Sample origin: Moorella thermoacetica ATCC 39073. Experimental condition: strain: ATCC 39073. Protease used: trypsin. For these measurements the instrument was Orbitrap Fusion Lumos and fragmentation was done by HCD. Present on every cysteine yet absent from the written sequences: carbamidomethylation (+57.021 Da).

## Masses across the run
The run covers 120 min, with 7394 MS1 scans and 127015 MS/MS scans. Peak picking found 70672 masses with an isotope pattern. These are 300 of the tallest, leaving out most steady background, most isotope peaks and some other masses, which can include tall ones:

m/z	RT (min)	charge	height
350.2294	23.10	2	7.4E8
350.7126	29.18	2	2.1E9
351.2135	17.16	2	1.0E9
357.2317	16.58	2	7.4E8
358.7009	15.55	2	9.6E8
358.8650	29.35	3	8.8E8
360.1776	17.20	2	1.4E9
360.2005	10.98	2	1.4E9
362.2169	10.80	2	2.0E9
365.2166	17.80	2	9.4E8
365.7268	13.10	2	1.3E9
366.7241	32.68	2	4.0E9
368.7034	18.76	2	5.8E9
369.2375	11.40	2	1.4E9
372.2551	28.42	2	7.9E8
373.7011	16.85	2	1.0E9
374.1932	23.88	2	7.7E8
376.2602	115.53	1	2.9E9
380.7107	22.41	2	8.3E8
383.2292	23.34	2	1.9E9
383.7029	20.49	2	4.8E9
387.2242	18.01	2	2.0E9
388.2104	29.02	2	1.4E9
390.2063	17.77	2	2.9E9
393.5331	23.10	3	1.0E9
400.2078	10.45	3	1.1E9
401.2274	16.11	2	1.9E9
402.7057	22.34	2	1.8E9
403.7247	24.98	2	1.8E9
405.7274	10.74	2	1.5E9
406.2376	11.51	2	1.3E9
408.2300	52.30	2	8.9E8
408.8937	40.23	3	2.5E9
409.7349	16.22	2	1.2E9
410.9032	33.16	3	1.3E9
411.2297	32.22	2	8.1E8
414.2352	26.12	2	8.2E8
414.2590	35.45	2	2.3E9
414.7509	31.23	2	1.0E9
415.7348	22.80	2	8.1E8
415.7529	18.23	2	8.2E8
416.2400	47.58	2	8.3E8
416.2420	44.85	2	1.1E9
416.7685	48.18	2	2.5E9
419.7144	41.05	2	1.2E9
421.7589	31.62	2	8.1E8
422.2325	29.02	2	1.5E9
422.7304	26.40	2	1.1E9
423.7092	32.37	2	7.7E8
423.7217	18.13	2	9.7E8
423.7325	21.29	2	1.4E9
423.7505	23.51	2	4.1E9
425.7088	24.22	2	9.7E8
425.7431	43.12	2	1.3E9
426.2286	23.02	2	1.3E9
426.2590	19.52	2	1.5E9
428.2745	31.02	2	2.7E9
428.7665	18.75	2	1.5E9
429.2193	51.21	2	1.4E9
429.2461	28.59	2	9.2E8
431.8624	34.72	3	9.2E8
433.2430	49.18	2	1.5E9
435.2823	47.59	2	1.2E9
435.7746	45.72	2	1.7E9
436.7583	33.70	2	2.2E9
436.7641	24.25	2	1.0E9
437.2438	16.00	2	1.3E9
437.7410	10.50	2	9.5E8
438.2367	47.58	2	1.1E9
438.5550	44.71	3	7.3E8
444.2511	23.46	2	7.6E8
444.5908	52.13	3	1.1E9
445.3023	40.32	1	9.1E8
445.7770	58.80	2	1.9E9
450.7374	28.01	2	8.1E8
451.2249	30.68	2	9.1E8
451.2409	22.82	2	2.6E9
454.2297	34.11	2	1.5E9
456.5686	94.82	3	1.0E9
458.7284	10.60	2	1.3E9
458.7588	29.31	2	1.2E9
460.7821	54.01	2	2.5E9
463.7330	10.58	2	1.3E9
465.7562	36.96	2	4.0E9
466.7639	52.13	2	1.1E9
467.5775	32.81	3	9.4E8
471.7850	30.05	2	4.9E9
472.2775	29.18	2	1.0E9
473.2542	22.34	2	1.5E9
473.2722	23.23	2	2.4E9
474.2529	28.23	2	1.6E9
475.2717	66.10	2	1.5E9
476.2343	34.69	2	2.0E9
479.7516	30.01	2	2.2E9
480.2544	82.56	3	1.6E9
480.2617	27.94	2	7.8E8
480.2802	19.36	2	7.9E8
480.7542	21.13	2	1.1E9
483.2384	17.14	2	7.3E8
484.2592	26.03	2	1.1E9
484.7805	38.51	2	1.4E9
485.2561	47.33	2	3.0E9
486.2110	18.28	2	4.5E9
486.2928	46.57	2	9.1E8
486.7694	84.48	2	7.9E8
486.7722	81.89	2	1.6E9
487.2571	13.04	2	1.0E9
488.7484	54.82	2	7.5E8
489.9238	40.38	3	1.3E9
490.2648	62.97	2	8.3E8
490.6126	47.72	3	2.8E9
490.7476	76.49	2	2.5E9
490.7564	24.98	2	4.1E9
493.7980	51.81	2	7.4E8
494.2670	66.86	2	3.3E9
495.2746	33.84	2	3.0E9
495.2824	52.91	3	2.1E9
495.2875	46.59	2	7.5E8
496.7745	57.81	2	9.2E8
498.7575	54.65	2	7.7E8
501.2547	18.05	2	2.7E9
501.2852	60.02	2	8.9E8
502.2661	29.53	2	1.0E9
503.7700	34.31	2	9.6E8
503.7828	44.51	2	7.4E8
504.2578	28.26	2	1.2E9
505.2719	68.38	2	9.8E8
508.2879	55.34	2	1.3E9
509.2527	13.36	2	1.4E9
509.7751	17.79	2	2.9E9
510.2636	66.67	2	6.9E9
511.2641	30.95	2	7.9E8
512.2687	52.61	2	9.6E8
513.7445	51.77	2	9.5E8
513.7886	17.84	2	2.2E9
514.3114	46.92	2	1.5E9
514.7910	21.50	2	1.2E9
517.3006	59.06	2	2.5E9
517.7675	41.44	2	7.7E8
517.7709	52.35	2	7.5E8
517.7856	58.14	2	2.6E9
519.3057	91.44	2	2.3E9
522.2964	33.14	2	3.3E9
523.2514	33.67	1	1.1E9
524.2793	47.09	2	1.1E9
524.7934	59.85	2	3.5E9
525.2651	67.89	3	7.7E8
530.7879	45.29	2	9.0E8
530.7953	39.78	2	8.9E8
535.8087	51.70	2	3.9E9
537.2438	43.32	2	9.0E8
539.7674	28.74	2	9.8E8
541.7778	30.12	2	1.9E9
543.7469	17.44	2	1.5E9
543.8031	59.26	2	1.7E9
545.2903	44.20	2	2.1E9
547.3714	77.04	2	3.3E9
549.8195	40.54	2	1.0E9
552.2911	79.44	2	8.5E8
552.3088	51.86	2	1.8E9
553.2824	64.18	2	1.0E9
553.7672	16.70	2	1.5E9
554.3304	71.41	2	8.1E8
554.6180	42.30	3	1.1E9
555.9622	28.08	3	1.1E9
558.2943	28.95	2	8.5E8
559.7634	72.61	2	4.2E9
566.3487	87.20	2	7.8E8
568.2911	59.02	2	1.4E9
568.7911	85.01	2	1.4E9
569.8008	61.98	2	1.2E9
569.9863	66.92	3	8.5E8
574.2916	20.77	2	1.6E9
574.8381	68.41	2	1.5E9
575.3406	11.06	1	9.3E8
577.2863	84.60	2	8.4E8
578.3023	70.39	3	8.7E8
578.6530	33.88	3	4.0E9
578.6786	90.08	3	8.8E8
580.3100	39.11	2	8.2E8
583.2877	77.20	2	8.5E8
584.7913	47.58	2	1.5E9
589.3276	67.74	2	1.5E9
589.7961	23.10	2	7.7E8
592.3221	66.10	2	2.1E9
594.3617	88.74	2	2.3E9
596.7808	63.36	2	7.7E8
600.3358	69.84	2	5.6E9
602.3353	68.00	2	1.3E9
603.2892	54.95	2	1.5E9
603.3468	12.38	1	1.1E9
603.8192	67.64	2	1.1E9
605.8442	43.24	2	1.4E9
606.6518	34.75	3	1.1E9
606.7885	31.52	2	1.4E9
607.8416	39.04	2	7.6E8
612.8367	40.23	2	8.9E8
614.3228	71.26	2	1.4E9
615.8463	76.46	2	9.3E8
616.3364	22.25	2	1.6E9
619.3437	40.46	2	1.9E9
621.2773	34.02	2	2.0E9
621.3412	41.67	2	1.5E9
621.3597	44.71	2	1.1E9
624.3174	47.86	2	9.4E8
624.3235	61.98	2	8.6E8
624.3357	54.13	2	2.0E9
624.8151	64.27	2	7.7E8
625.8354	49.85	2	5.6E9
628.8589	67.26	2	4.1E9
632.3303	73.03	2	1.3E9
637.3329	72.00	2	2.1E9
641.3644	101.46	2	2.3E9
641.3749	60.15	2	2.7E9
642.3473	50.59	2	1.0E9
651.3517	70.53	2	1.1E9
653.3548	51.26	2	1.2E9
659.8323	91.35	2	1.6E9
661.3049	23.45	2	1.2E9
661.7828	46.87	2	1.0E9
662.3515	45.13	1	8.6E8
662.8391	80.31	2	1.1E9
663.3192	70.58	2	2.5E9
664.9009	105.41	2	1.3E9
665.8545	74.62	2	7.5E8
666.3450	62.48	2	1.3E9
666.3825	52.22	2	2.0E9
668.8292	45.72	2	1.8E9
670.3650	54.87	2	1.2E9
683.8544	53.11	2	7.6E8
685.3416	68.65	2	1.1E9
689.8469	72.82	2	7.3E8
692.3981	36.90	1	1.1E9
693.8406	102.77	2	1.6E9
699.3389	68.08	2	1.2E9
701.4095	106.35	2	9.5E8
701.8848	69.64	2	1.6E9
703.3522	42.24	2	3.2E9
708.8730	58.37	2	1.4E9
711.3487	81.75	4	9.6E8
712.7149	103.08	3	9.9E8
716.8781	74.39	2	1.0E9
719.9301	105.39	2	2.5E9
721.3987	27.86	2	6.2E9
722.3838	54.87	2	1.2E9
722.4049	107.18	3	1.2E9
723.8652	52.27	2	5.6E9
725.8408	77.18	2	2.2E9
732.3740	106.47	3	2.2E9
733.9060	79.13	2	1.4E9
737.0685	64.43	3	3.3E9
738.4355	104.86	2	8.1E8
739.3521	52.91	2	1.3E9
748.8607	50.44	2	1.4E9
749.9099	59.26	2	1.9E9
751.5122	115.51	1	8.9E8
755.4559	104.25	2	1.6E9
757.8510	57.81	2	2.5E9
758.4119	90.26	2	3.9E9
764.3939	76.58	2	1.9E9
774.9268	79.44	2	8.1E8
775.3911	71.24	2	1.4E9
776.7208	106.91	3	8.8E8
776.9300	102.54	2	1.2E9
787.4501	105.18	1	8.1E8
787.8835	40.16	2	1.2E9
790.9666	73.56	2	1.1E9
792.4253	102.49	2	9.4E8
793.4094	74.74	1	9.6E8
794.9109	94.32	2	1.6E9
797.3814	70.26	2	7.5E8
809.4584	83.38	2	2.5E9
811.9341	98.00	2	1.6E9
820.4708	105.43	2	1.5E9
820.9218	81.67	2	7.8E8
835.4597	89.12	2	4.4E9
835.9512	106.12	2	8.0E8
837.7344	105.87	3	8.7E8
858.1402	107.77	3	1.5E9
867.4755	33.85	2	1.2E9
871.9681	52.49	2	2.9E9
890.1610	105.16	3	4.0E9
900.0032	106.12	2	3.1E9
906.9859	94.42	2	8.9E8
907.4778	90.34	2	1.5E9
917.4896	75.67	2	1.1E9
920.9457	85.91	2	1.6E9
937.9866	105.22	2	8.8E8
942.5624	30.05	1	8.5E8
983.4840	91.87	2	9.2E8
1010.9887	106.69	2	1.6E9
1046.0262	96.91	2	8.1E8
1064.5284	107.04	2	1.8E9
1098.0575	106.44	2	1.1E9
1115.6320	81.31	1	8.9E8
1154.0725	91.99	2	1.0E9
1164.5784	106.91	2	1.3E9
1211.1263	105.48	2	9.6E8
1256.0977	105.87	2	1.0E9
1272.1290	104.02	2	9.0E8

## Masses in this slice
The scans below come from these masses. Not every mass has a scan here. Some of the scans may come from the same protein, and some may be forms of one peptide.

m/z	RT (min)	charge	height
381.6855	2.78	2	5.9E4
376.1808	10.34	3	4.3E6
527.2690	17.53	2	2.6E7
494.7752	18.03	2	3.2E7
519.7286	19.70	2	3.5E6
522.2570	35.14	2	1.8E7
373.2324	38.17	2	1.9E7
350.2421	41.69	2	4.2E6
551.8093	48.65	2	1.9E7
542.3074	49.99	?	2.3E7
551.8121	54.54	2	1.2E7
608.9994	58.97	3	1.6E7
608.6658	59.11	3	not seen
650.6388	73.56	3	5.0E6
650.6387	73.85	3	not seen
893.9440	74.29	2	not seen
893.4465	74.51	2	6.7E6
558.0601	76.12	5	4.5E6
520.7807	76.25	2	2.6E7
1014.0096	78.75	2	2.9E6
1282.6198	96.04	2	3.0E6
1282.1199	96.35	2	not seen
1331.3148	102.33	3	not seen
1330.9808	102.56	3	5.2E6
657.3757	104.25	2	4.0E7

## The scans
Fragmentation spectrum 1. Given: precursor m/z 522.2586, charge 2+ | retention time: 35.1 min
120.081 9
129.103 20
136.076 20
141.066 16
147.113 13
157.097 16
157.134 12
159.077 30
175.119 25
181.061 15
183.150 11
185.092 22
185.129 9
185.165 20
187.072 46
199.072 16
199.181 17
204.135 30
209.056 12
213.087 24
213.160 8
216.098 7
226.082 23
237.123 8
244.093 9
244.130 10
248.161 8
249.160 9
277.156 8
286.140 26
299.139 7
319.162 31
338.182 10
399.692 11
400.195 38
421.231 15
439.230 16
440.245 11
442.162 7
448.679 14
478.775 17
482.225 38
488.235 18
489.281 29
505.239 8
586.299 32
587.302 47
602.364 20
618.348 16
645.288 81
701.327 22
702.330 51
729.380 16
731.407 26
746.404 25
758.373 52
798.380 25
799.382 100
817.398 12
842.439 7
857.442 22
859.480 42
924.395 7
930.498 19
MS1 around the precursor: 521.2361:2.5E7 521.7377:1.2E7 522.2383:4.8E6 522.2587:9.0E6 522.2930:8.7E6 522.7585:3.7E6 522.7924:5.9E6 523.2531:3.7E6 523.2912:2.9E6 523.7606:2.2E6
Proposed peptides: {"GEVIYYDGK": "99%"}
Source protein: Sporulation protein and related proteins-like protein (Moth_1696, Q2RHU1)
Ion assignments: 129.103 (y1-H2O), 136.076 (immonium Y), 147.113 (y1), 159.077 (a2), 187.072 (b2), 204.135 (y2), 286.140 (b3), 319.162 (y3), 442.162 (internal YYD), 482.225 (y4), 645.288 (y5), 758.373 (y6), 857.442 (y7)
Likely also present: ENPDFTYR (2+, m/z 521.24): 175.119 (y1), 244.093 (b2), 338.182 (y2), 439.230 (y3), 586.299 (y4), 701.327 (y5), 798.380 (y6)

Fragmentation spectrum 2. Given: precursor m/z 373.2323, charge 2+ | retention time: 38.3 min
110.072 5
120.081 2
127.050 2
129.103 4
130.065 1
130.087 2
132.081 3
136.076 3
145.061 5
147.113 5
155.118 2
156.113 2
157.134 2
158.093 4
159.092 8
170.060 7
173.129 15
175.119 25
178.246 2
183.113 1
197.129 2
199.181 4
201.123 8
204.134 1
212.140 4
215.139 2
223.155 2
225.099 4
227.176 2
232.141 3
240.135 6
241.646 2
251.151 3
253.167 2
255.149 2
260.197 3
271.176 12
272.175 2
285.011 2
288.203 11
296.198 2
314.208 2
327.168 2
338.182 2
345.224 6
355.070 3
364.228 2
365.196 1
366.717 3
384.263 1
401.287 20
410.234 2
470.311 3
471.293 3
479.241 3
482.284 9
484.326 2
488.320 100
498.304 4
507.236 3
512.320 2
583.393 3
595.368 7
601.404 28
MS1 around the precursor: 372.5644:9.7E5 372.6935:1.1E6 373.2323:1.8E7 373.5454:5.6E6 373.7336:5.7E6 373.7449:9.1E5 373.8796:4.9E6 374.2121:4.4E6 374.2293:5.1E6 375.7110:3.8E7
Proposed peptides: {"GSLSILR": "99%"}
Source protein: Sporulation protein and related proteins-like protein (Moth_1696, Q2RHU1)
Ion assignments: 127.050 (b2-H2O), 145.061 (b2), 158.093 (y1-NH3), 173.129 (internal SL-CO), 175.119 (y1), 183.113 (internal SL-H2O), 199.181 (internal IL-CO), 201.123 (internal SL), 227.176 (internal IL), 240.135 (b3-H2O), 271.176 (y2-NH3), 288.203 (y2), 296.198 (internal LSI-H2O), 314.208 (internal LSI), 327.168 (b4-H2O), 364.228 (precursor-H2O(2+)), 384.263 (y3-NH3), 401.287 (y3), 470.311 (y4-H2O), 471.293 (y4-NH3), 488.320 (y4), 583.393 (y5-H2O), 601.404 (y5)

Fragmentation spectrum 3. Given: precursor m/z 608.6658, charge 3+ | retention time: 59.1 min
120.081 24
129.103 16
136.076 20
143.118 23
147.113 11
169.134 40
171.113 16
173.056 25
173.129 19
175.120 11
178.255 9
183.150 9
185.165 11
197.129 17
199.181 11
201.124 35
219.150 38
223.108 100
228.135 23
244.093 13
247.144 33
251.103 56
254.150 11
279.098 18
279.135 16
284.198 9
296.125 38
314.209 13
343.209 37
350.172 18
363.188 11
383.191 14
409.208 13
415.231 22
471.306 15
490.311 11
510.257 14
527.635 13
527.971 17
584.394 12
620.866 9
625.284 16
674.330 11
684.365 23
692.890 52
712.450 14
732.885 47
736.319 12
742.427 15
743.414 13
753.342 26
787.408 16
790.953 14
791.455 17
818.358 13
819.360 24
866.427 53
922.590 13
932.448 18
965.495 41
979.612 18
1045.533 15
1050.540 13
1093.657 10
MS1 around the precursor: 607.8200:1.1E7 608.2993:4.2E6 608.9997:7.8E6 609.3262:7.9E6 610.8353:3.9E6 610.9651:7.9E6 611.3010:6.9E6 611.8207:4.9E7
Proposed peptides: {"DGAPVGSFNGPIQLKPAR": "99%"}
Source protein: Sporulation protein and related proteins-like protein (Moth_1696, Q2RHU1)
Ion assignments: 120.081 (immonium F), 173.056 (b2), 175.120 (y1), 244.093 (b3), 254.150 (internal PVG), 343.209 (y3), 471.306 (y4), 490.311 (y9(2+)), 527.635 (y15(3+)), 527.971 (y15(3+) 13C), 584.394 (y5), 620.866 (y11(2+)), 692.890 (y13(2+)), 712.450 (y6), 732.885 (b15-NH3(2+)), 742.427 (y14(2+)), 790.953 (y15(2+)), 791.455 (y15(2+) 13C), 922.590 (y8), 979.612 (y9), 1093.657 (y10)
Likely also present: SYVLQDFSEK (2+, m/z 608.30): 147.113 (y1), 251.103 (b2), 350.172 (b3), 363.188 (y3), 510.257 (y4), 625.284 (y5), 753.342 (y6), 866.427 (y7), 965.495 (y8)

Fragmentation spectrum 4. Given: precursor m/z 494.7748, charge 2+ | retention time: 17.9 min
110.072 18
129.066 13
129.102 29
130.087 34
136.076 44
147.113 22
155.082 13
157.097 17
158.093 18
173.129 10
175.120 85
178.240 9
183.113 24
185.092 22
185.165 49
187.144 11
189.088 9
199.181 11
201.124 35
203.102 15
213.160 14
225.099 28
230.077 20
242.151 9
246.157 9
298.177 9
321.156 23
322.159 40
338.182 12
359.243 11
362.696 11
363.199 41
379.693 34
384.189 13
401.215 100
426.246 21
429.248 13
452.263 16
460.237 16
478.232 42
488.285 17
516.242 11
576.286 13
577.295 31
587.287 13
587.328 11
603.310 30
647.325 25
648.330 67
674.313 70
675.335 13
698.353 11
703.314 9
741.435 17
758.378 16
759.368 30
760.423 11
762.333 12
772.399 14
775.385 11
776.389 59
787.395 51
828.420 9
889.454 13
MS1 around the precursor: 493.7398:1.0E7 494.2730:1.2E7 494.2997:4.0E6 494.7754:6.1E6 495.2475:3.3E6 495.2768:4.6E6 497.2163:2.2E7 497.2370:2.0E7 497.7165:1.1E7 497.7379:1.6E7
Proposed peptides: {"VLQAVDSTR": "99%"}
Source protein: Sporulation protein and related proteins-like protein (Moth_1696, Q2RHU1)
Ion assignments: 158.093 (y1-NH3), 175.120 (y1), 185.165 (a2), 213.160 (b2), 363.199 (y3), 379.693 (y7-H2O(2+)), 577.295 (y5), 648.330 (y6), 758.378 (y7-H2O), 759.368 (y7-NH3), 776.389 (y7)

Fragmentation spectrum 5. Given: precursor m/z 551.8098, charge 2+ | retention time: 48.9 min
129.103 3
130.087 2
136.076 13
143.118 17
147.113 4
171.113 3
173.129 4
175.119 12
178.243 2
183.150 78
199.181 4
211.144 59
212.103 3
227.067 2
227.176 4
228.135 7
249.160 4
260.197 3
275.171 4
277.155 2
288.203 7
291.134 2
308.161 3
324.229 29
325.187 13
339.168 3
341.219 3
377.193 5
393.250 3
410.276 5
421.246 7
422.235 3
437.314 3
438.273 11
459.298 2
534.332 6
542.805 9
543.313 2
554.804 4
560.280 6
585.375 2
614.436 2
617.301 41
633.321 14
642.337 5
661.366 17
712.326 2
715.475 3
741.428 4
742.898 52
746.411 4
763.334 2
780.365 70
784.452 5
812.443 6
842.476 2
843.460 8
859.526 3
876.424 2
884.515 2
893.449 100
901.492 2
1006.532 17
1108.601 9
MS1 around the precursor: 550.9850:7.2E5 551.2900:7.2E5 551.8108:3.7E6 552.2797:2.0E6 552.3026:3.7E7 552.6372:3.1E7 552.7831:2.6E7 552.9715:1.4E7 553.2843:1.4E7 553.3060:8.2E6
Proposed peptides: {"QDGSTLQLLK": "90%"}
Source protein: Sporulation protein and related proteins-like protein (Moth_1696, Q2RHU1)
Ion assignments: 129.103 (y1-H2O), 130.087 (y1-NH3), 147.113 (y1), 227.067 (b2-NH3), 260.197 (y2), 542.805 (precursor-H2O(2+)), 712.326 (b7-H2O), 715.475 (y6), 859.526 (y8)
Likely also present: GLYGRPPAPISEEIR (3+, m/z 552.30): 171.113 (b2), 175.119 (y1), 288.203 (y2), 633.321 (y5), 746.411 (y6), 812.443 (b8), 843.460 (y7), 1108.601 (y10)

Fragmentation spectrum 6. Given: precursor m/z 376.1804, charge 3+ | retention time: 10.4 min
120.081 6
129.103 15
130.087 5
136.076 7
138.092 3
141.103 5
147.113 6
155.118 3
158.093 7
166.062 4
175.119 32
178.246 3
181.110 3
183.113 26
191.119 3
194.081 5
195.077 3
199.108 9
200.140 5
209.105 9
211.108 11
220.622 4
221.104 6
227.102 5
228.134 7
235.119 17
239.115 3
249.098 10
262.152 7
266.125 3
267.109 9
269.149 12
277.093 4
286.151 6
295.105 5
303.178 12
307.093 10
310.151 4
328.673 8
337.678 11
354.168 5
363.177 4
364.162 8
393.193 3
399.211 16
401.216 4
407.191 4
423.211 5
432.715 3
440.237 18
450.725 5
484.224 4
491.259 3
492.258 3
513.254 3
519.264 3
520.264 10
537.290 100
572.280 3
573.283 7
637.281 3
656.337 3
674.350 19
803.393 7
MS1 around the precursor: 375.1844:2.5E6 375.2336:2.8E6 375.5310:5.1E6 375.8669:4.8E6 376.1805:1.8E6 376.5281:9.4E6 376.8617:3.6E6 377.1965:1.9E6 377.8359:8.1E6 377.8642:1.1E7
Proposed peptides: {"LGQGEEHSGGR": "35%"}
Source protein: Ribonuclease 3 (rnc, Q2RJX2), if the peptide is right
Ion assignments: 158.093 (y1-NH3), 175.119 (y1), 513.254 (y5)

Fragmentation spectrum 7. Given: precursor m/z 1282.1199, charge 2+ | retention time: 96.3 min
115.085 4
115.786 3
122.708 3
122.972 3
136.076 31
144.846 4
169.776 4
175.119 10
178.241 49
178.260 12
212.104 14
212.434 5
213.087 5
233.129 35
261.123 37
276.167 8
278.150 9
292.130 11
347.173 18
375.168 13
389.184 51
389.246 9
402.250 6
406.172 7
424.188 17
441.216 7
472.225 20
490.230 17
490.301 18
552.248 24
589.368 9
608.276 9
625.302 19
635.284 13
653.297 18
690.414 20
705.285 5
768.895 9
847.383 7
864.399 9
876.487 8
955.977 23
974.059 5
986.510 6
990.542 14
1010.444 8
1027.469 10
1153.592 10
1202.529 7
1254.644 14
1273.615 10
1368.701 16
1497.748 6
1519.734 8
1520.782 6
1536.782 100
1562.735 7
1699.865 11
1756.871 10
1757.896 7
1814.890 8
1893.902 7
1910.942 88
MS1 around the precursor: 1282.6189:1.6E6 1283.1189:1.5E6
Proposed peptides: {"YPYQTPGGYPANTYNWTVTLTR": "99%"}
Source protein: Sporulation protein and related proteins-like protein (Moth_1696, Q2RHU1)
Ion assignments: 136.076 (immonium Y), 175.119 (y1), 212.104 (internal PGG), 233.129 (a2), 261.123 (b2), 276.167 (y2), 292.130 (internal YQ), 375.168 (internal PGGY), 389.184 (internal PYQ), 389.246 (y3), 406.172 (b3-H2O), 424.188 (b3), 490.230 (internal PYQT), 490.301 (y4), 552.248 (b4), 589.368 (y5), 625.302 (a5), 635.284 (b5-H2O), 653.297 (b5), 690.414 (y6), 768.895 (y13(2+)), 864.399 (b8), 876.487 (y7), 955.977 (y17(2+)), 990.542 (y8), 1010.444 (b9-NH3), 1027.469 (b9), 1153.592 (y9), 1254.644 (y10), 1273.615 (precursor-NH3(2+)), 1368.701 (y11), 1536.782 (y13), 1699.865 (y14), 1756.871 (y15), 1893.902 (y17-NH3), 1910.942 (y17)

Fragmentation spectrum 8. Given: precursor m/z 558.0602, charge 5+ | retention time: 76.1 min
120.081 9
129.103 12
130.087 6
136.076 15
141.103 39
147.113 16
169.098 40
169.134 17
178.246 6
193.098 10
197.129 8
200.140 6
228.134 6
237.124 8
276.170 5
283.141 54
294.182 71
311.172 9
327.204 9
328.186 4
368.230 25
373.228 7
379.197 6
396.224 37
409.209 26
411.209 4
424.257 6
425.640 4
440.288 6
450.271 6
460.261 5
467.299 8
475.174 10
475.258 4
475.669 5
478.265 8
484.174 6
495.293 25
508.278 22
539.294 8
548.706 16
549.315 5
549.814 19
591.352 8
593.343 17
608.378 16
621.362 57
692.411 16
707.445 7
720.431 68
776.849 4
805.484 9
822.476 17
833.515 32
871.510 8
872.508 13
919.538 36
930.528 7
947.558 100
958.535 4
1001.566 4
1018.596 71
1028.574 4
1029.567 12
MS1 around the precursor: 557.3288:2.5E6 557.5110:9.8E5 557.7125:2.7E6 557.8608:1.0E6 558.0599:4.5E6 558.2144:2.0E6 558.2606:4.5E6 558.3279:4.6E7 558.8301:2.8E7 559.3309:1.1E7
Proposed peptides: {"GYTYQQIIEHYYNQDHYDGHLK as its M+1 isotope": "35%"}
Source protein: Sporulation protein and related proteins-like protein (Moth_1696, Q2RHU1), if the peptide is right
Ion assignments: 129.103 (y1-H2O), 130.087 (y1-NH3), 136.076 (immonium Y), 147.113 (y1), 193.098 (a2), 776.849 (y12(2+))

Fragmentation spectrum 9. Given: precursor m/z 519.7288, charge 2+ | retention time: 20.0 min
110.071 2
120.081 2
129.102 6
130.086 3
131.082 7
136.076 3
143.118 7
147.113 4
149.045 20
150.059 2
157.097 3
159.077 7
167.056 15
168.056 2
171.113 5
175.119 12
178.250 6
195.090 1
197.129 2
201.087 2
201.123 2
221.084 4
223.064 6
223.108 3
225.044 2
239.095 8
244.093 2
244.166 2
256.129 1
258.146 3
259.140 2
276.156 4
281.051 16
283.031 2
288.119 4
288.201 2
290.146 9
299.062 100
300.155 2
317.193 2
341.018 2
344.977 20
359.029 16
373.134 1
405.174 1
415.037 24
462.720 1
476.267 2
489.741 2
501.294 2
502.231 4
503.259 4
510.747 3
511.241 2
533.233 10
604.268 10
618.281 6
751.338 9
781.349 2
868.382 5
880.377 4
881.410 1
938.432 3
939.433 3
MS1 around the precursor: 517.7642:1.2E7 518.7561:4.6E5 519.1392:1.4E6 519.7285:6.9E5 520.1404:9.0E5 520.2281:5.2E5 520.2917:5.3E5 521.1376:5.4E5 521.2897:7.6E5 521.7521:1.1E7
Proposed peptides: {"SAEFAGADDR": "99%"}
Source protein: Cobalt transport protein CbiN (cbiN, Q2RJ54)
Ion assignments: 120.081 (immonium F), 131.082 (a2), 159.077 (b2), 175.119 (y1), 288.119 (b3), 290.146 (y2), 405.174 (y3), 533.233 (y5), 604.268 (y6), 751.338 (y7), 880.377 (y8)

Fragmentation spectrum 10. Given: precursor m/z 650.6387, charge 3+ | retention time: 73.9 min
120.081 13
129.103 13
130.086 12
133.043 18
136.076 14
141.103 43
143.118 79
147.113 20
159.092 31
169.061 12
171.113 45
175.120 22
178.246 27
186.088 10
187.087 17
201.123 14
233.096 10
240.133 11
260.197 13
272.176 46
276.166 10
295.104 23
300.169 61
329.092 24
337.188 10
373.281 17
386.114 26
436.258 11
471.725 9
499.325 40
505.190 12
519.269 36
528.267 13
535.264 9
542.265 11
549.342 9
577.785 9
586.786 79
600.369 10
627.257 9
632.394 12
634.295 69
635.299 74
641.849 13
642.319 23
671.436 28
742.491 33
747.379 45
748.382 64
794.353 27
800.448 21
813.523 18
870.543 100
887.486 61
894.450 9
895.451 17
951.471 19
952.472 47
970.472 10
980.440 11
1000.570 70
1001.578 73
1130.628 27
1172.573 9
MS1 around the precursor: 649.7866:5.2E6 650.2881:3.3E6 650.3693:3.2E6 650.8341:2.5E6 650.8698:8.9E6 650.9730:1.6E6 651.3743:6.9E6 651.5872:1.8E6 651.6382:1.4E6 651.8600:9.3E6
Proposed peptides: {"GYGHGLGLSQWGAMGMAEK": "60%"}
Source protein: Sporulation protein and related proteins-like protein (Moth_1696, Q2RHU1), if the peptide is right
Ion assignments: 129.103 (y1-H2O), 130.086 (y1-NH3), 136.076 (immonium Y), 147.113 (y1), 159.092 (immonium W), 535.264 (y5), 634.295 (b13-NH3(2+)), 794.353 (y8), 952.472 (b10-H2O), 970.472 (b10), 980.440 (y9)

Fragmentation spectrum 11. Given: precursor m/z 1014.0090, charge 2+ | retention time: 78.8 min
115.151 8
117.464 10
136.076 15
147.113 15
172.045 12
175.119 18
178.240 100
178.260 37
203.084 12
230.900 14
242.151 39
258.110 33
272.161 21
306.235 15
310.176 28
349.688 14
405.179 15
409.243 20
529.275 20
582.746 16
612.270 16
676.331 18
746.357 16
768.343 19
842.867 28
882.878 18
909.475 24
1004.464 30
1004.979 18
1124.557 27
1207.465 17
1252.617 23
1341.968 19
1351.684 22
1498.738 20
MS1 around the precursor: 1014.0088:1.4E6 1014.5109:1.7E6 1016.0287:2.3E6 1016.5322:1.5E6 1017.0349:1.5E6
Proposed peptides: {"SALQEFVQSQGTENVVYK": "99%"}
Source protein: Ribonuclease 3 (rnc, Q2RJX2)
Ion assignments: 136.076 (immonium Y), 147.113 (y1), 272.161 (b3), 310.176 (y2), 405.179 (internal QEF), 409.243 (y3), 676.331 (b6), 909.475 (y8), 1124.557 (y10), 1252.617 (y11), 1351.684 (y12)

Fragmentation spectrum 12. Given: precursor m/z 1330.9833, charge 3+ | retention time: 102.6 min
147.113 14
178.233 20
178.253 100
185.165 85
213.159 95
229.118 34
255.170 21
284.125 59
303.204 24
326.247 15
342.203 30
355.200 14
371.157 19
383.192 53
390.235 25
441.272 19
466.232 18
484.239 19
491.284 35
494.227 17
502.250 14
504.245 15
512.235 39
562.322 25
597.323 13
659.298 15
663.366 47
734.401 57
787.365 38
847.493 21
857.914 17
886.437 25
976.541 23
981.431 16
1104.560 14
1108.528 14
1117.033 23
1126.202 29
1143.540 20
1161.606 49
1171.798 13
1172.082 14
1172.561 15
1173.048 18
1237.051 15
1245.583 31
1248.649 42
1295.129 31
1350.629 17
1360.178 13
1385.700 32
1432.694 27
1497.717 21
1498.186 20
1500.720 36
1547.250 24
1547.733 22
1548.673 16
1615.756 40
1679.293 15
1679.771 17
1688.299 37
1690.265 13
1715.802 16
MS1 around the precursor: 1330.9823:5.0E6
Proposed peptides: {"VLLDSSPGEVEFQVEQGGYQLVDDHSGQEIATATSGVK as its M+1 isotope": "99%"}
Source protein: Sporulation protein and related proteins-like protein (Moth_1696, Q2RHU1)
Ion assignments: 147.113 (y1), 185.165 (a2), 213.159 (b2), 229.118 (internal LD), 284.125 (internal PGE), 303.204 (y3), 326.247 (b3), 342.203 (internal LLD), 371.157 (internal SPGE), 383.192 (internal PGEV), 390.235 (y4), 441.272 (b4), 491.284 (y5), 504.245 (internal VEFQ), 512.235 (internal PGEVE), 562.322 (y6), 597.323 (b6-H2O), 663.366 (y7), 734.401 (y8), 847.493 (y9), 857.914 (y17(2+)), 976.541 (y10), 1108.528 (y22-NH3(2+)), 1117.033 (y22(2+)), 1161.606 (y12), 1172.082 (y23-H2O(2+)), 1172.561 (y23-NH3(2+)), 1245.583 (y24(2+)), 1248.649 (y13), 1295.129 (y25(2+)), 1350.629 (y26-NH3(2+)), 1385.700 (y14), 1432.694 (y27(2+)), 1500.720 (y15), 1615.756 (y16), 1679.293 (y32-H2O(2+)), 1679.771 (y32-NH3(2+)), 1688.299 (y32(2+))

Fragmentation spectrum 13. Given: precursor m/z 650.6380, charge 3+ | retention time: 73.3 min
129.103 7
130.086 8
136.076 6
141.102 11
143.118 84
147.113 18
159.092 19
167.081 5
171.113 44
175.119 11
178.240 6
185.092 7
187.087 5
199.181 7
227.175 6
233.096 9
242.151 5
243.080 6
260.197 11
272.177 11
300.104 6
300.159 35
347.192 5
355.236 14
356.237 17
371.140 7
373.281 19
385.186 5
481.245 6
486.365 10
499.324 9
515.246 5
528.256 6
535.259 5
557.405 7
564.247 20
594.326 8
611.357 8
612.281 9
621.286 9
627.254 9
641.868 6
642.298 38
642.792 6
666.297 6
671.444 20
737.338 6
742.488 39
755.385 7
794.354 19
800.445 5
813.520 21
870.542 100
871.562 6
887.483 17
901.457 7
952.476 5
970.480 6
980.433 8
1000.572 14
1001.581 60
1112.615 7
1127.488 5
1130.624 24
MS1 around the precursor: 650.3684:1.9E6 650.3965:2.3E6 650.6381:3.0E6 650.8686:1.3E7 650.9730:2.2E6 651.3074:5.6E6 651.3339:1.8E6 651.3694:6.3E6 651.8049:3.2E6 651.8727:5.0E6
Proposed peptides: {"GYGHGLGLSQWGAMGMAEK": "99%"}
Source protein: Sporulation protein and related proteins-like protein (Moth_1696, Q2RHU1)
Ion assignments: 129.103 (y1-H2O), 130.086 (y1-NH3), 136.076 (immonium Y), 147.113 (y1), 159.092 (immonium W), 347.192 (y3), 535.259 (y5), 642.298 (b7), 666.297 (y6), 737.338 (y7), 755.385 (b8), 794.354 (y8), 952.476 (b10-H2O), 970.480 (b10), 980.433 (y9)

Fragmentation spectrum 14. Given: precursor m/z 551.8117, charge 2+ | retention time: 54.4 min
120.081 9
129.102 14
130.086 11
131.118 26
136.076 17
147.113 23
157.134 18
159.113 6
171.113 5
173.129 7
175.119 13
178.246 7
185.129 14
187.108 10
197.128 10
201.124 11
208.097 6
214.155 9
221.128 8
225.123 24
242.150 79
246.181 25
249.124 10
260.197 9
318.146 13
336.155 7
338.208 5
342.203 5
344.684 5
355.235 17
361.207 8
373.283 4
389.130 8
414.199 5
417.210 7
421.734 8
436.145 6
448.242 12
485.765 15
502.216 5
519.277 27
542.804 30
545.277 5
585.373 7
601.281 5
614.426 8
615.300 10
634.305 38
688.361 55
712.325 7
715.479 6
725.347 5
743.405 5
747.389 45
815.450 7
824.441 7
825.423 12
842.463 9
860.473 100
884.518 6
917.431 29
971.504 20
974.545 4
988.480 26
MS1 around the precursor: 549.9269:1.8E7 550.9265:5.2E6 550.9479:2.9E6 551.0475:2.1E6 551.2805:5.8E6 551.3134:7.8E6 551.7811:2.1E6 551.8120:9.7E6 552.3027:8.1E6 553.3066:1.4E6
Proposed peptides: {"IQLLDASDVK as its M+1 isotope": "90%"}
Source protein: Secretion protein HlyD (Moth_2323, Q2RG29)
Ion assignments: 129.102 (y1-H2O), 130.086 (y1-NH3), 147.113 (y1), 214.155 (a2), 225.123 (b2-NH3), 242.150 (b2), 246.181 (y2), 338.208 (b3-NH3), 342.203 (internal LLD), 355.235 (b3), 361.207 (y3), 389.130 (internal DASD), 421.734 (y8-H2O(2+)), 448.242 (y4), 485.765 (y9-H2O(2+)), 519.277 (y5), 542.804 (precursor-NH3(2+)), 634.305 (y6), 747.389 (y7), 842.463 (y8-H2O), 860.473 (y8), 971.504 (y9-NH3)

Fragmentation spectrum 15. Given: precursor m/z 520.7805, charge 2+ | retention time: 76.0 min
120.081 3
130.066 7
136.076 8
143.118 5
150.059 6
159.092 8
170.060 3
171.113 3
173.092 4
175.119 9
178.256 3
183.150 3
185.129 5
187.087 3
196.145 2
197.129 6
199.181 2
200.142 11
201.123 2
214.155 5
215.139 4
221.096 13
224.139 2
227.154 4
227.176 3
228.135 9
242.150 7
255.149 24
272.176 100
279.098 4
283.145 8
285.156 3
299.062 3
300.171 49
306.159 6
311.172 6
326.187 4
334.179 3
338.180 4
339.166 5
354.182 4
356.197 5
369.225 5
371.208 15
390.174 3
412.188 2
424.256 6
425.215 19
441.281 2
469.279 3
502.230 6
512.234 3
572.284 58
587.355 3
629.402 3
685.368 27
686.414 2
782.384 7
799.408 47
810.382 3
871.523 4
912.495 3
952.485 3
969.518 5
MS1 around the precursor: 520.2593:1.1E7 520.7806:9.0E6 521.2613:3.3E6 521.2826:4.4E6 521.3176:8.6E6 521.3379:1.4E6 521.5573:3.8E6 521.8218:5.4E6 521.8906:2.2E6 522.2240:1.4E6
Proposed peptides: {"AGLNLFSYR": "99%"}
Source protein: Sporulation protein and related proteins-like protein (Moth_1696, Q2RHU1)
Ion assignments: 120.081 (immonium F), 136.076 (immonium Y), 175.119 (y1), 214.155 (a3), 224.139 (b3-H2O), 242.150 (b3), 285.156 (internal GLN), 334.179 (y5-H2O(2+)), 338.180 (y2), 339.166 (b4-NH3), 356.197 (b4), 425.215 (y3), 441.281 (a5), 469.279 (b5), 572.284 (y4), 685.368 (y5), 782.384 (y6-NH3), 799.408 (y6), 912.495 (y7), 952.485 (y8-NH3), 969.518 (y8)

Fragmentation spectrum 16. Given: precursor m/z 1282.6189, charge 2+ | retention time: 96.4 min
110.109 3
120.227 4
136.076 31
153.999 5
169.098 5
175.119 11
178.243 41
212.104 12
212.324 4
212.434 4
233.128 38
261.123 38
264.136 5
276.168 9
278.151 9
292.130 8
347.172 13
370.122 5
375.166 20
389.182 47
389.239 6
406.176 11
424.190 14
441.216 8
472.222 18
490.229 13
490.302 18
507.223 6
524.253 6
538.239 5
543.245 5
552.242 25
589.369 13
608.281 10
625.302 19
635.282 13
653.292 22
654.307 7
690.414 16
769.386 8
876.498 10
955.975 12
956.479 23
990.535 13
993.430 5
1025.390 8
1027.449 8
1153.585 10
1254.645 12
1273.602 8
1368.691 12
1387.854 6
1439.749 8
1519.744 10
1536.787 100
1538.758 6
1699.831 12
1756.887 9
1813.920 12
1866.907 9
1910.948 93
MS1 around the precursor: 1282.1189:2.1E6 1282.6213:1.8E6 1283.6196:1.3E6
Proposed peptides: {"YPYQTPGGYPANTYNWTVTLTR as its M+1 isotope": "99%"}
Source protein: Sporulation protein and related proteins-like protein (Moth_1696, Q2RHU1)
Ion assignments: 136.076 (immonium Y), 169.098 (internal PA), 175.119 (y1), 212.104 (internal PGG), 233.128 (a2), 261.123 (b2), 264.136 (internal YQ-CO), 276.168 (y2), 292.130 (internal YQ), 375.166 (internal PGGY), 389.182 (internal PYQ), 406.176 (b3-H2O), 424.190 (b3), 472.222 (internal PGGYP), 490.229 (internal PYQT), 490.302 (y4), 524.253 (a4), 552.242 (b4), 589.369 (y5), 625.302 (a5), 635.282 (b5-H2O), 653.292 (b5), 690.414 (y6), 876.498 (y7), 955.975 (y17(2+)), 956.479 (y17(2+) 13C), 990.535 (y8), 1027.449 (b9), 1153.585 (y9), 1254.645 (y10), 1273.602 (precursor-NH3(2+)), 1368.691 (y11), 1439.749 (y12), 1519.744 (y13-NH3), 1536.787 (y13), 1699.831 (y14), 1756.887 (y15), 1813.920 (y16), 1910.948 (y17)

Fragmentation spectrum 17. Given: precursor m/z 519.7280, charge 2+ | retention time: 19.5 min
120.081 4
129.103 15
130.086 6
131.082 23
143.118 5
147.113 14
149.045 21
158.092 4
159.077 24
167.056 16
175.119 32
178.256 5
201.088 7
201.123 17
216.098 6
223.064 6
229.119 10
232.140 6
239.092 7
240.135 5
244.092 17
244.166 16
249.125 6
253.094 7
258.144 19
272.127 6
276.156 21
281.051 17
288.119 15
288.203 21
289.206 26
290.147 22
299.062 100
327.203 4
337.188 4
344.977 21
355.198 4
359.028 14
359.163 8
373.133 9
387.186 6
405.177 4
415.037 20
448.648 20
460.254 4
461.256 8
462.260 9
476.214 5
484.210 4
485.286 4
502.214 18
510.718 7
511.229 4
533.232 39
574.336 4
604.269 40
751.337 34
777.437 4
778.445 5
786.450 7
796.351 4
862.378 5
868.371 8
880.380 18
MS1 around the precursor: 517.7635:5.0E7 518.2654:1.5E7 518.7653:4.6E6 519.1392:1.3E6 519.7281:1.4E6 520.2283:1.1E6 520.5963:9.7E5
The same precursor as scan 9. Shared peaks include that scan's b3, y1, y2, y3, y5, y6, y7 and y8.
Proposed peptides: {"SAEFAGADDR": "99%"}
Source protein: Cobalt transport protein CbiN (cbiN, Q2RJ54)
Ion assignments: 120.081 (immonium F), 131.082 (a2), 158.092 (y1-NH3), 159.077 (b2), 175.119 (y1), 244.092 (internal GAD), 288.119 (b3), 290.147 (y2), 405.177 (y3), 476.214 (y4), 510.718 (precursor-H2O(2+)), 533.232 (y5), 604.269 (y6), 751.337 (y7), 862.378 (y8-H2O), 880.380 (y8)

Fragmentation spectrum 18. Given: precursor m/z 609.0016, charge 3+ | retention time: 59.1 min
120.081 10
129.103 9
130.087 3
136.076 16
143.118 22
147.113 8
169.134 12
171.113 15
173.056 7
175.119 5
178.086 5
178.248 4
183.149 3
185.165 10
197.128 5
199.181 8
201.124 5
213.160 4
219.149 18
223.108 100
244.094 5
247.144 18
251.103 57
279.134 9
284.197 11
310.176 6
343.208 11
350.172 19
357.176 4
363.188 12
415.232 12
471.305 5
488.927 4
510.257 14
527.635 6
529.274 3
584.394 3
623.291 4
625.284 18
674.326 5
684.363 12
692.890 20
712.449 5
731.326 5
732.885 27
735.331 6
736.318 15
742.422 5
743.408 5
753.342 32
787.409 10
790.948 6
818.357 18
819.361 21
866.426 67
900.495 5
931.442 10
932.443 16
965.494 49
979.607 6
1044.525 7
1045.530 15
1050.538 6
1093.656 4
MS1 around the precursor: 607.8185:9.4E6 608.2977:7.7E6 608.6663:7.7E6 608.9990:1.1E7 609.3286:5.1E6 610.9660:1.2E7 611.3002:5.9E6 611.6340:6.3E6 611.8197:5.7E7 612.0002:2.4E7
Proposed peptides: {"DGAPVGSFNGPIQLKPAR as its M+1 isotope": "99%"}
Source protein: Sporulation protein and related proteins-like protein (Moth_1696, Q2RHU1)
Ion assignments: 120.081 (immonium F), 173.056 (b2), 175.119 (y1), 244.094 (b3), 343.208 (y3), 471.305 (y4), 527.635 (y15(3+)), 584.394 (y5), 692.890 (y13(2+)), 712.449 (y6), 731.326 (b8), 732.885 (b15-NH3(2+)), 742.422 (y14(2+)), 790.948 (y15(2+)), 979.607 (y9), 1093.656 (y10)

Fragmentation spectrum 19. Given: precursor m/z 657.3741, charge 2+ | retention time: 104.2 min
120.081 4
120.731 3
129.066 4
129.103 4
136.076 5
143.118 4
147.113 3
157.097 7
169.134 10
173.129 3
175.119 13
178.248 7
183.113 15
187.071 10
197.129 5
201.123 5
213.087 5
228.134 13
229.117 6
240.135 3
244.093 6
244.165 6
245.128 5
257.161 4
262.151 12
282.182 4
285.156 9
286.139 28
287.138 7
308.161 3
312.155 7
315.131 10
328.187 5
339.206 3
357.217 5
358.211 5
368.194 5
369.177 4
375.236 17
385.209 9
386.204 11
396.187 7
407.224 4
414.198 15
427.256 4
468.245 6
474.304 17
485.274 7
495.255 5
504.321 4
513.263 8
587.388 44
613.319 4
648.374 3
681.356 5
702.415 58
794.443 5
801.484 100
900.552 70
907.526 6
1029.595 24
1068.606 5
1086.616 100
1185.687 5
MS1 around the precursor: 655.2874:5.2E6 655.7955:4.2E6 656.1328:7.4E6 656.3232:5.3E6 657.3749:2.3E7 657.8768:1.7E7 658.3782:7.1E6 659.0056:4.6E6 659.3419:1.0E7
Proposed peptides: {"GAVGEVVDLVLSR": "99%"}
Source protein: Sporulation protein and related proteins-like protein (Moth_1696, Q2RHU1)
Ion assignments: 129.066 (b2), 129.103 (internal VG-CO), 157.097 (internal VG), 173.129 (internal LS-CO), 175.119 (y1), 183.113 (internal LS-H2O), 187.071 (internal GE), 201.123 (internal LS), 228.134 (b3), 229.117 (internal EV), 245.128 (y2-NH3), 257.161 (a4), 262.151 (y2), 285.156 (b4), 286.139 (internal VGE), 328.187 (internal EVV), 358.211 (y3-NH3), 375.236 (y3), 385.209 (internal VGEV), 386.204 (a5), 396.187 (b5-H2O), 414.198 (b5), 427.256 (internal VVDL), 474.304 (y4), 485.274 (a6), 495.255 (b6-H2O), 513.263 (b6), 587.388 (y5), 648.374 (precursor-H2O(2+)), 702.415 (y6), 801.484 (y7), 900.552 (y8), 1029.595 (y9), 1068.606 (y10-H2O), 1086.616 (y10), 1185.687 (y11)

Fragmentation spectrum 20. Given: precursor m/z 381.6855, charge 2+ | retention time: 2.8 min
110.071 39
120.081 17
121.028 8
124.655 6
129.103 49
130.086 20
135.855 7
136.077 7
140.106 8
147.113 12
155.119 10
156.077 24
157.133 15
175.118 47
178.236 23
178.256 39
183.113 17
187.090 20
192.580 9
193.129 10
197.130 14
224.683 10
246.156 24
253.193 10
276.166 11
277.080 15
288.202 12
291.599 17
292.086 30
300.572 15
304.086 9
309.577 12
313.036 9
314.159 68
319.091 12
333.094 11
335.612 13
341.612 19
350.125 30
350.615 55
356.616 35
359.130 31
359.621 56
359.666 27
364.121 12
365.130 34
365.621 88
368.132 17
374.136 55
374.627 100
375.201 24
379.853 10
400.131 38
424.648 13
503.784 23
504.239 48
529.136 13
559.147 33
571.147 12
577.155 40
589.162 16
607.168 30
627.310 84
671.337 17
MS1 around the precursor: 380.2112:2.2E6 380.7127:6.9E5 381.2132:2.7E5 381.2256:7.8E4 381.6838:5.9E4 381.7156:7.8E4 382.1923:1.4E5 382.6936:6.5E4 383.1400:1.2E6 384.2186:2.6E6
Proposed peptides: unknown

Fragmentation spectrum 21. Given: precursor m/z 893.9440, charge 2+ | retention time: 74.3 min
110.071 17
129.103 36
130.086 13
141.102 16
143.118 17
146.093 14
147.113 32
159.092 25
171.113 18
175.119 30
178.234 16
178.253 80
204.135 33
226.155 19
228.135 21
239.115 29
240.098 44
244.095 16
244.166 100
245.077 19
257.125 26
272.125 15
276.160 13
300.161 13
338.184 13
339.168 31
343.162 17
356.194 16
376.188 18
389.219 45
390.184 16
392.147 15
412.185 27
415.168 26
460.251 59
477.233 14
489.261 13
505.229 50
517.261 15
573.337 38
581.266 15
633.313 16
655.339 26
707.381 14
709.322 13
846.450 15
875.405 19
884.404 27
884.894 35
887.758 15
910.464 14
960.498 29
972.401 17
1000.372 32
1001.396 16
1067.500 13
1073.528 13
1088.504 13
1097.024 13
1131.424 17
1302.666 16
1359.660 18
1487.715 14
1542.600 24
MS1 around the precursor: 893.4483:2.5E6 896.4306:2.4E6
Proposed peptides: {"QQVQDQVNSWLAGQGK as its M+1 isotope": "85%"}
Source protein: Sporulation protein and related proteins-like protein (Moth_1696, Q2RHU1)
Ion assignments: 129.103 (y1-H2O), 130.086 (y1-NH3), 147.113 (y1), 159.092 (immonium W), 204.135 (y2), 239.115 (b2-H2O), 240.098 (b2-NH3), 257.125 (b2), 338.184 (b3-H2O), 339.168 (b3-NH3), 343.162 (internal VQD), 356.194 (b3), 389.219 (y4), 460.251 (y5), 573.337 (y6), 581.266 (b5-H2O), 709.322 (b6-H2O), 846.450 (y8), 960.498 (y9)

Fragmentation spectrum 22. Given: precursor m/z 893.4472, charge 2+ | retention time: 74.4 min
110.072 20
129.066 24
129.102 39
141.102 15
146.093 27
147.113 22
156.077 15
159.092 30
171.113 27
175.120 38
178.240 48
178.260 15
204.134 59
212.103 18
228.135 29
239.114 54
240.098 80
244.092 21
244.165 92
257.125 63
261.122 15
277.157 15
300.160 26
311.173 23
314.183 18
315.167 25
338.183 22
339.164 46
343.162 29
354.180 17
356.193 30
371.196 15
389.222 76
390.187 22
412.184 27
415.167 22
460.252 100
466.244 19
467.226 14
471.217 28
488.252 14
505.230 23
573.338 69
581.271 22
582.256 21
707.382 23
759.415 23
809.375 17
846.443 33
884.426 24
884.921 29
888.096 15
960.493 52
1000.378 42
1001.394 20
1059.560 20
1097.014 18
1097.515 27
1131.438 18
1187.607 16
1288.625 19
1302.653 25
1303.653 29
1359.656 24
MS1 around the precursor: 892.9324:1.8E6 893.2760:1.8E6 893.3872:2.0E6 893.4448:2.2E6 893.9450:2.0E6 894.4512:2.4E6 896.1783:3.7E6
Proposed peptides: {"QQVQDQVNSWLAGQGK": "99%"}
Source protein: Sporulation protein and related proteins-like protein (Moth_1696, Q2RHU1)
Ion assignments: 129.066 (internal AG), 129.102 (y1-H2O), 147.113 (y1), 159.092 (immonium W), 204.134 (y2), 228.135 (internal QV), 239.114 (b2-H2O), 240.098 (b2-NH3), 244.092 (internal QD), 257.125 (b2), 314.183 (y3-H2O), 315.167 (y3-NH3), 338.183 (b3-H2O), 339.164 (b3-NH3), 343.162 (internal VQD), 356.193 (b3), 460.252 (y5), 466.244 (b4-H2O), 467.226 (b4-NH3), 471.217 (internal QVQD), 573.338 (y6), 581.271 (b5-H2O), 582.256 (b5-NH3), 759.415 (y7), 809.375 (b7-NH3), 846.443 (y8), 960.493 (y9), 1059.560 (y10), 1187.607 (y11), 1302.653 (y12), 1303.653 (y12 13C)

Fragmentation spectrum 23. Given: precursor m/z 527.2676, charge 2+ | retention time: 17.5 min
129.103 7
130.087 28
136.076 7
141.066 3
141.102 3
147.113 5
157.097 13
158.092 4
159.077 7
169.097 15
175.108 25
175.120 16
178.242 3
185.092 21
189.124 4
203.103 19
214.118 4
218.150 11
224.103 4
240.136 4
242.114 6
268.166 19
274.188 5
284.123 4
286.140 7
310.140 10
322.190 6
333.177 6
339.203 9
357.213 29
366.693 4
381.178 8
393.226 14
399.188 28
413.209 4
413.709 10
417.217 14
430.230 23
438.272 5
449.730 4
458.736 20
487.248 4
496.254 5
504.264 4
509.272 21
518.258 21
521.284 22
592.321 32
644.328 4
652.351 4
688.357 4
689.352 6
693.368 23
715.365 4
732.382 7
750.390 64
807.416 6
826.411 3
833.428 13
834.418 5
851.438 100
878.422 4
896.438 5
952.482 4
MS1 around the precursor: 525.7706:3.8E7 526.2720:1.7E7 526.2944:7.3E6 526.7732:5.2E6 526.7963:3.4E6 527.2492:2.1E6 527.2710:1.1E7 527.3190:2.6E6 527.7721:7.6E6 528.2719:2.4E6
Proposed peptides: {"TTTGTAQAFR": "90%"}
Source protein: Sporulation protein and related proteins-like protein (Moth_1696, Q2RHU1)
Ion assignments: 141.066 (internal TG-H2O), 158.092 (y1-NH3), 159.077 (internal TG), 175.108 (a2), 175.120 (y1), 185.092 (b2-H2O), 203.103 (b2), 286.140 (b3-H2O), 322.190 (y2), 366.693 (y7-H2O(2+)), 393.226 (y3), 417.217 (y8-H2O(2+)), 521.284 (y4), 592.321 (y5), 693.368 (y6), 732.382 (y7-H2O), 750.390 (y7), 833.428 (y8-H2O), 834.418 (y8-NH3), 851.438 (y8), 952.482 (y9)

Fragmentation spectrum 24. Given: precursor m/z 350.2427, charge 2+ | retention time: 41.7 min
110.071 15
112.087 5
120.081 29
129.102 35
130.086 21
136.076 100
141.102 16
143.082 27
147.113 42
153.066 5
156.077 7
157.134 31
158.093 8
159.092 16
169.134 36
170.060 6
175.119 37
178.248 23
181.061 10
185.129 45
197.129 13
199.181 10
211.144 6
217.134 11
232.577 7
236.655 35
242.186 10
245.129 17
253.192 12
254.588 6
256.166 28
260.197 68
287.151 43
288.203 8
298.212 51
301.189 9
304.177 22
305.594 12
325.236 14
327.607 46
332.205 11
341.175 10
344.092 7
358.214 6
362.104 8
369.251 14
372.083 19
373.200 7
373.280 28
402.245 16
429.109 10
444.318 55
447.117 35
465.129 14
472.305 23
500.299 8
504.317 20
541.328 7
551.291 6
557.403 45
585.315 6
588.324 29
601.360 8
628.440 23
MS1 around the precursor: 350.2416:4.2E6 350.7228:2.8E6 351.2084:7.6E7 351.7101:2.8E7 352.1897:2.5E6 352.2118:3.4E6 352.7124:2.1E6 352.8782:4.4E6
Proposed peptides: {"AALALLK": "99%"}
Source protein: Ribonuclease 3 (rnc, Q2RJX2)
Ion assignments: 129.102 (y1-H2O), 130.086 (y1-NH3), 143.082 (b2), 147.113 (y1), 242.186 (y2-H2O), 256.166 (b3), 260.197 (y2), 298.212 (internal LAL), 369.251 (internal ALAL), 373.280 (y3), 444.318 (y4), 557.403 (y5), 628.440 (y6)

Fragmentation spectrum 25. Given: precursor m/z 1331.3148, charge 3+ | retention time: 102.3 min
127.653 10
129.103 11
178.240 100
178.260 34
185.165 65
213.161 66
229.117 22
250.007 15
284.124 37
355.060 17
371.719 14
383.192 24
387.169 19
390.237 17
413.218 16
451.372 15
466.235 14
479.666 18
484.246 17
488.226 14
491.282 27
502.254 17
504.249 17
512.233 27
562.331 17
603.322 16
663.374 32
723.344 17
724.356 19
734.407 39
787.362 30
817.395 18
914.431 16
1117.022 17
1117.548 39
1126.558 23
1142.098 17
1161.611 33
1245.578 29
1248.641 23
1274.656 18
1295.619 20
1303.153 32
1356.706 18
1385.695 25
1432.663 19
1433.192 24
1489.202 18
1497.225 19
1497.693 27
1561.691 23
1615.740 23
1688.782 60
Proposed peptides: {"VLLDSSPGEVEFQVEQGGYQ(deam)LVDDHSGQEIATATSGVK as its M+1 isotope": "35%", "VLLDSSPGEVEFQVEQ(deam)GGYQLVDDHSGQEIATATSGVK as its M+1 isotope": "35%", "VLLDSSPGEVEFQ(deam)VEQGGYQLVDDHSGQEIATATSGVK as its M+1 isotope": "15%", "VLLDSSPGEVEFQVEQGGYQLVDDHSGQEIATATSGVK as its M+2 isotope": "5%"}
A deamidated peptide is hard to tell from a heavier isotope of the unmodified one.
Source protein: Sporulation protein and related proteins-like protein (Moth_1696, Q2RHU1)
Ion assignments for the first candidate: 129.103 (y1-H2O), 185.165 (a2), 213.161 (b2), 229.117 (internal LD), 284.124 (internal PGE), 383.192 (internal PGEV), 390.237 (y4), 491.282 (y5), 504.249 (internal VEFQ), 512.233 (internal PGEVE), 562.331 (y6), 663.374 (y7), 734.407 (y8), 1117.548 (y22(2+)), 1126.558 (b11), 1161.611 (y12), 1248.641 (y13), 1295.619 (y25(2+)), 1385.695 (y14), 1433.192 (y27(2+)), 1489.202 (y28-NH3(2+)), 1497.693 (y28(2+)), 1615.740 (y16), 1688.782 (y32(2+))

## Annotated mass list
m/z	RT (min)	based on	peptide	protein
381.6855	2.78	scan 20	unlabelled	-
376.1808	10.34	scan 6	LGQGEEHSGGR (only a guess)	rnc, if the peptide is right
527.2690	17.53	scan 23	TTTGTAQAFR	Sporulation protein and related proteins-like protein (Q2RHU1)
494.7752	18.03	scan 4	VLQAVDSTR	Sporulation protein and related proteins-like protein (Q2RHU1)
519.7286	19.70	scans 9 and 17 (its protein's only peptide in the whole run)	SAEFAGADDR	cbiN (rests on one peptide)
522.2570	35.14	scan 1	GEVIYYDGK	Sporulation protein and related proteins-like protein (Q2RHU1)
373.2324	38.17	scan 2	GSLSILR	Sporulation protein and related proteins-like protein (Q2RHU1)
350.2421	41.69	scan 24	AALALLK	rnc
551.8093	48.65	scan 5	QDGSTLQLLK	Sporulation protein and related proteins-like protein (Q2RHU1)
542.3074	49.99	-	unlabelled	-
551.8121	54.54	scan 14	IQLLDASDVK as its M+1 isotope	Secretion protein HlyD (Q2RG29)
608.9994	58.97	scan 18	DGAPVGSFNGPIQLKPAR as its M+1 isotope	Sporulation protein and related proteins-like protein (Q2RHU1)
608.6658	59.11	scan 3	DGAPVGSFNGPIQLKPAR	Sporulation protein and related proteins-like protein (Q2RHU1)
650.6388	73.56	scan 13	GYGHGLGLSQWGAMGMAEK	Sporulation protein and related proteins-like protein (Q2RHU1)
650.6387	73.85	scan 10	GYGHGLGLSQWGAMGMAEK (uncertain)	Sporulation protein and related proteins-like protein (Q2RHU1), if the peptide is right
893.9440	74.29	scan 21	QQVQDQVNSWLAGQGK as its M+1 isotope	Sporulation protein and related proteins-like protein (Q2RHU1)
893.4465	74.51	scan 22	QQVQDQVNSWLAGQGK	Sporulation protein and related proteins-like protein (Q2RHU1)
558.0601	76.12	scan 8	GYTYQQIIEHYYNQDHYDGHLK as its M+1 isotope (only a guess)	Sporulation protein and related proteins-like protein (Q2RHU1), if the peptide is right
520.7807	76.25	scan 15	AGLNLFSYR	Sporulation protein and related proteins-like protein (Q2RHU1)
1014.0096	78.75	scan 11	SALQEFVQSQGTENVVYK	rnc
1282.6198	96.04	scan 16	YPYQTPGGYPANTYNWTVTLTR as its M+1 isotope	Sporulation protein and related proteins-like protein (Q2RHU1)
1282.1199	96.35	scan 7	YPYQTPGGYPANTYNWTVTLTR	Sporulation protein and related proteins-like protein (Q2RHU1)
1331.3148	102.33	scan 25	VLLDSSPGEVEFQVEQGGYQ(deam)LVDDHSGQEIATATSGVK as its M+1 isotope (uncertain)	Sporulation protein and related proteins-like protein (Q2RHU1)
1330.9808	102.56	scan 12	VLLDSSPGEVEFQVEQGGYQLVDDHSGQEIATATSGVK as its M+1 isotope	Sporulation protein and related proteins-like protein (Q2RHU1)
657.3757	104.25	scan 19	GAVGEVVDLVLSR	Sporulation protein and related proteins-like protein (Q2RHU1)

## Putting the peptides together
- Scans 1, 2, 3, 4, 5, 7, 12, 13, 15, 16, 18, 19, 21, 22, 23 and 25: 12 peptides of Sporulation protein and related proteins-like protein (Moth_1696, Q2RHU1). These scans cover residues 33-70, 75-111, 117-123, 205-222, 264-314, 335-344 and 427-445 of its 471 residues. Scans 8 and 10 may belong here too.
- Scans 11 and 24: 2 peptides of Ribonuclease 3 (rnc, Q2RJX2). These scans cover residues 165-182 and 224-230 of its 233 residues. Scan 6 may belong here too.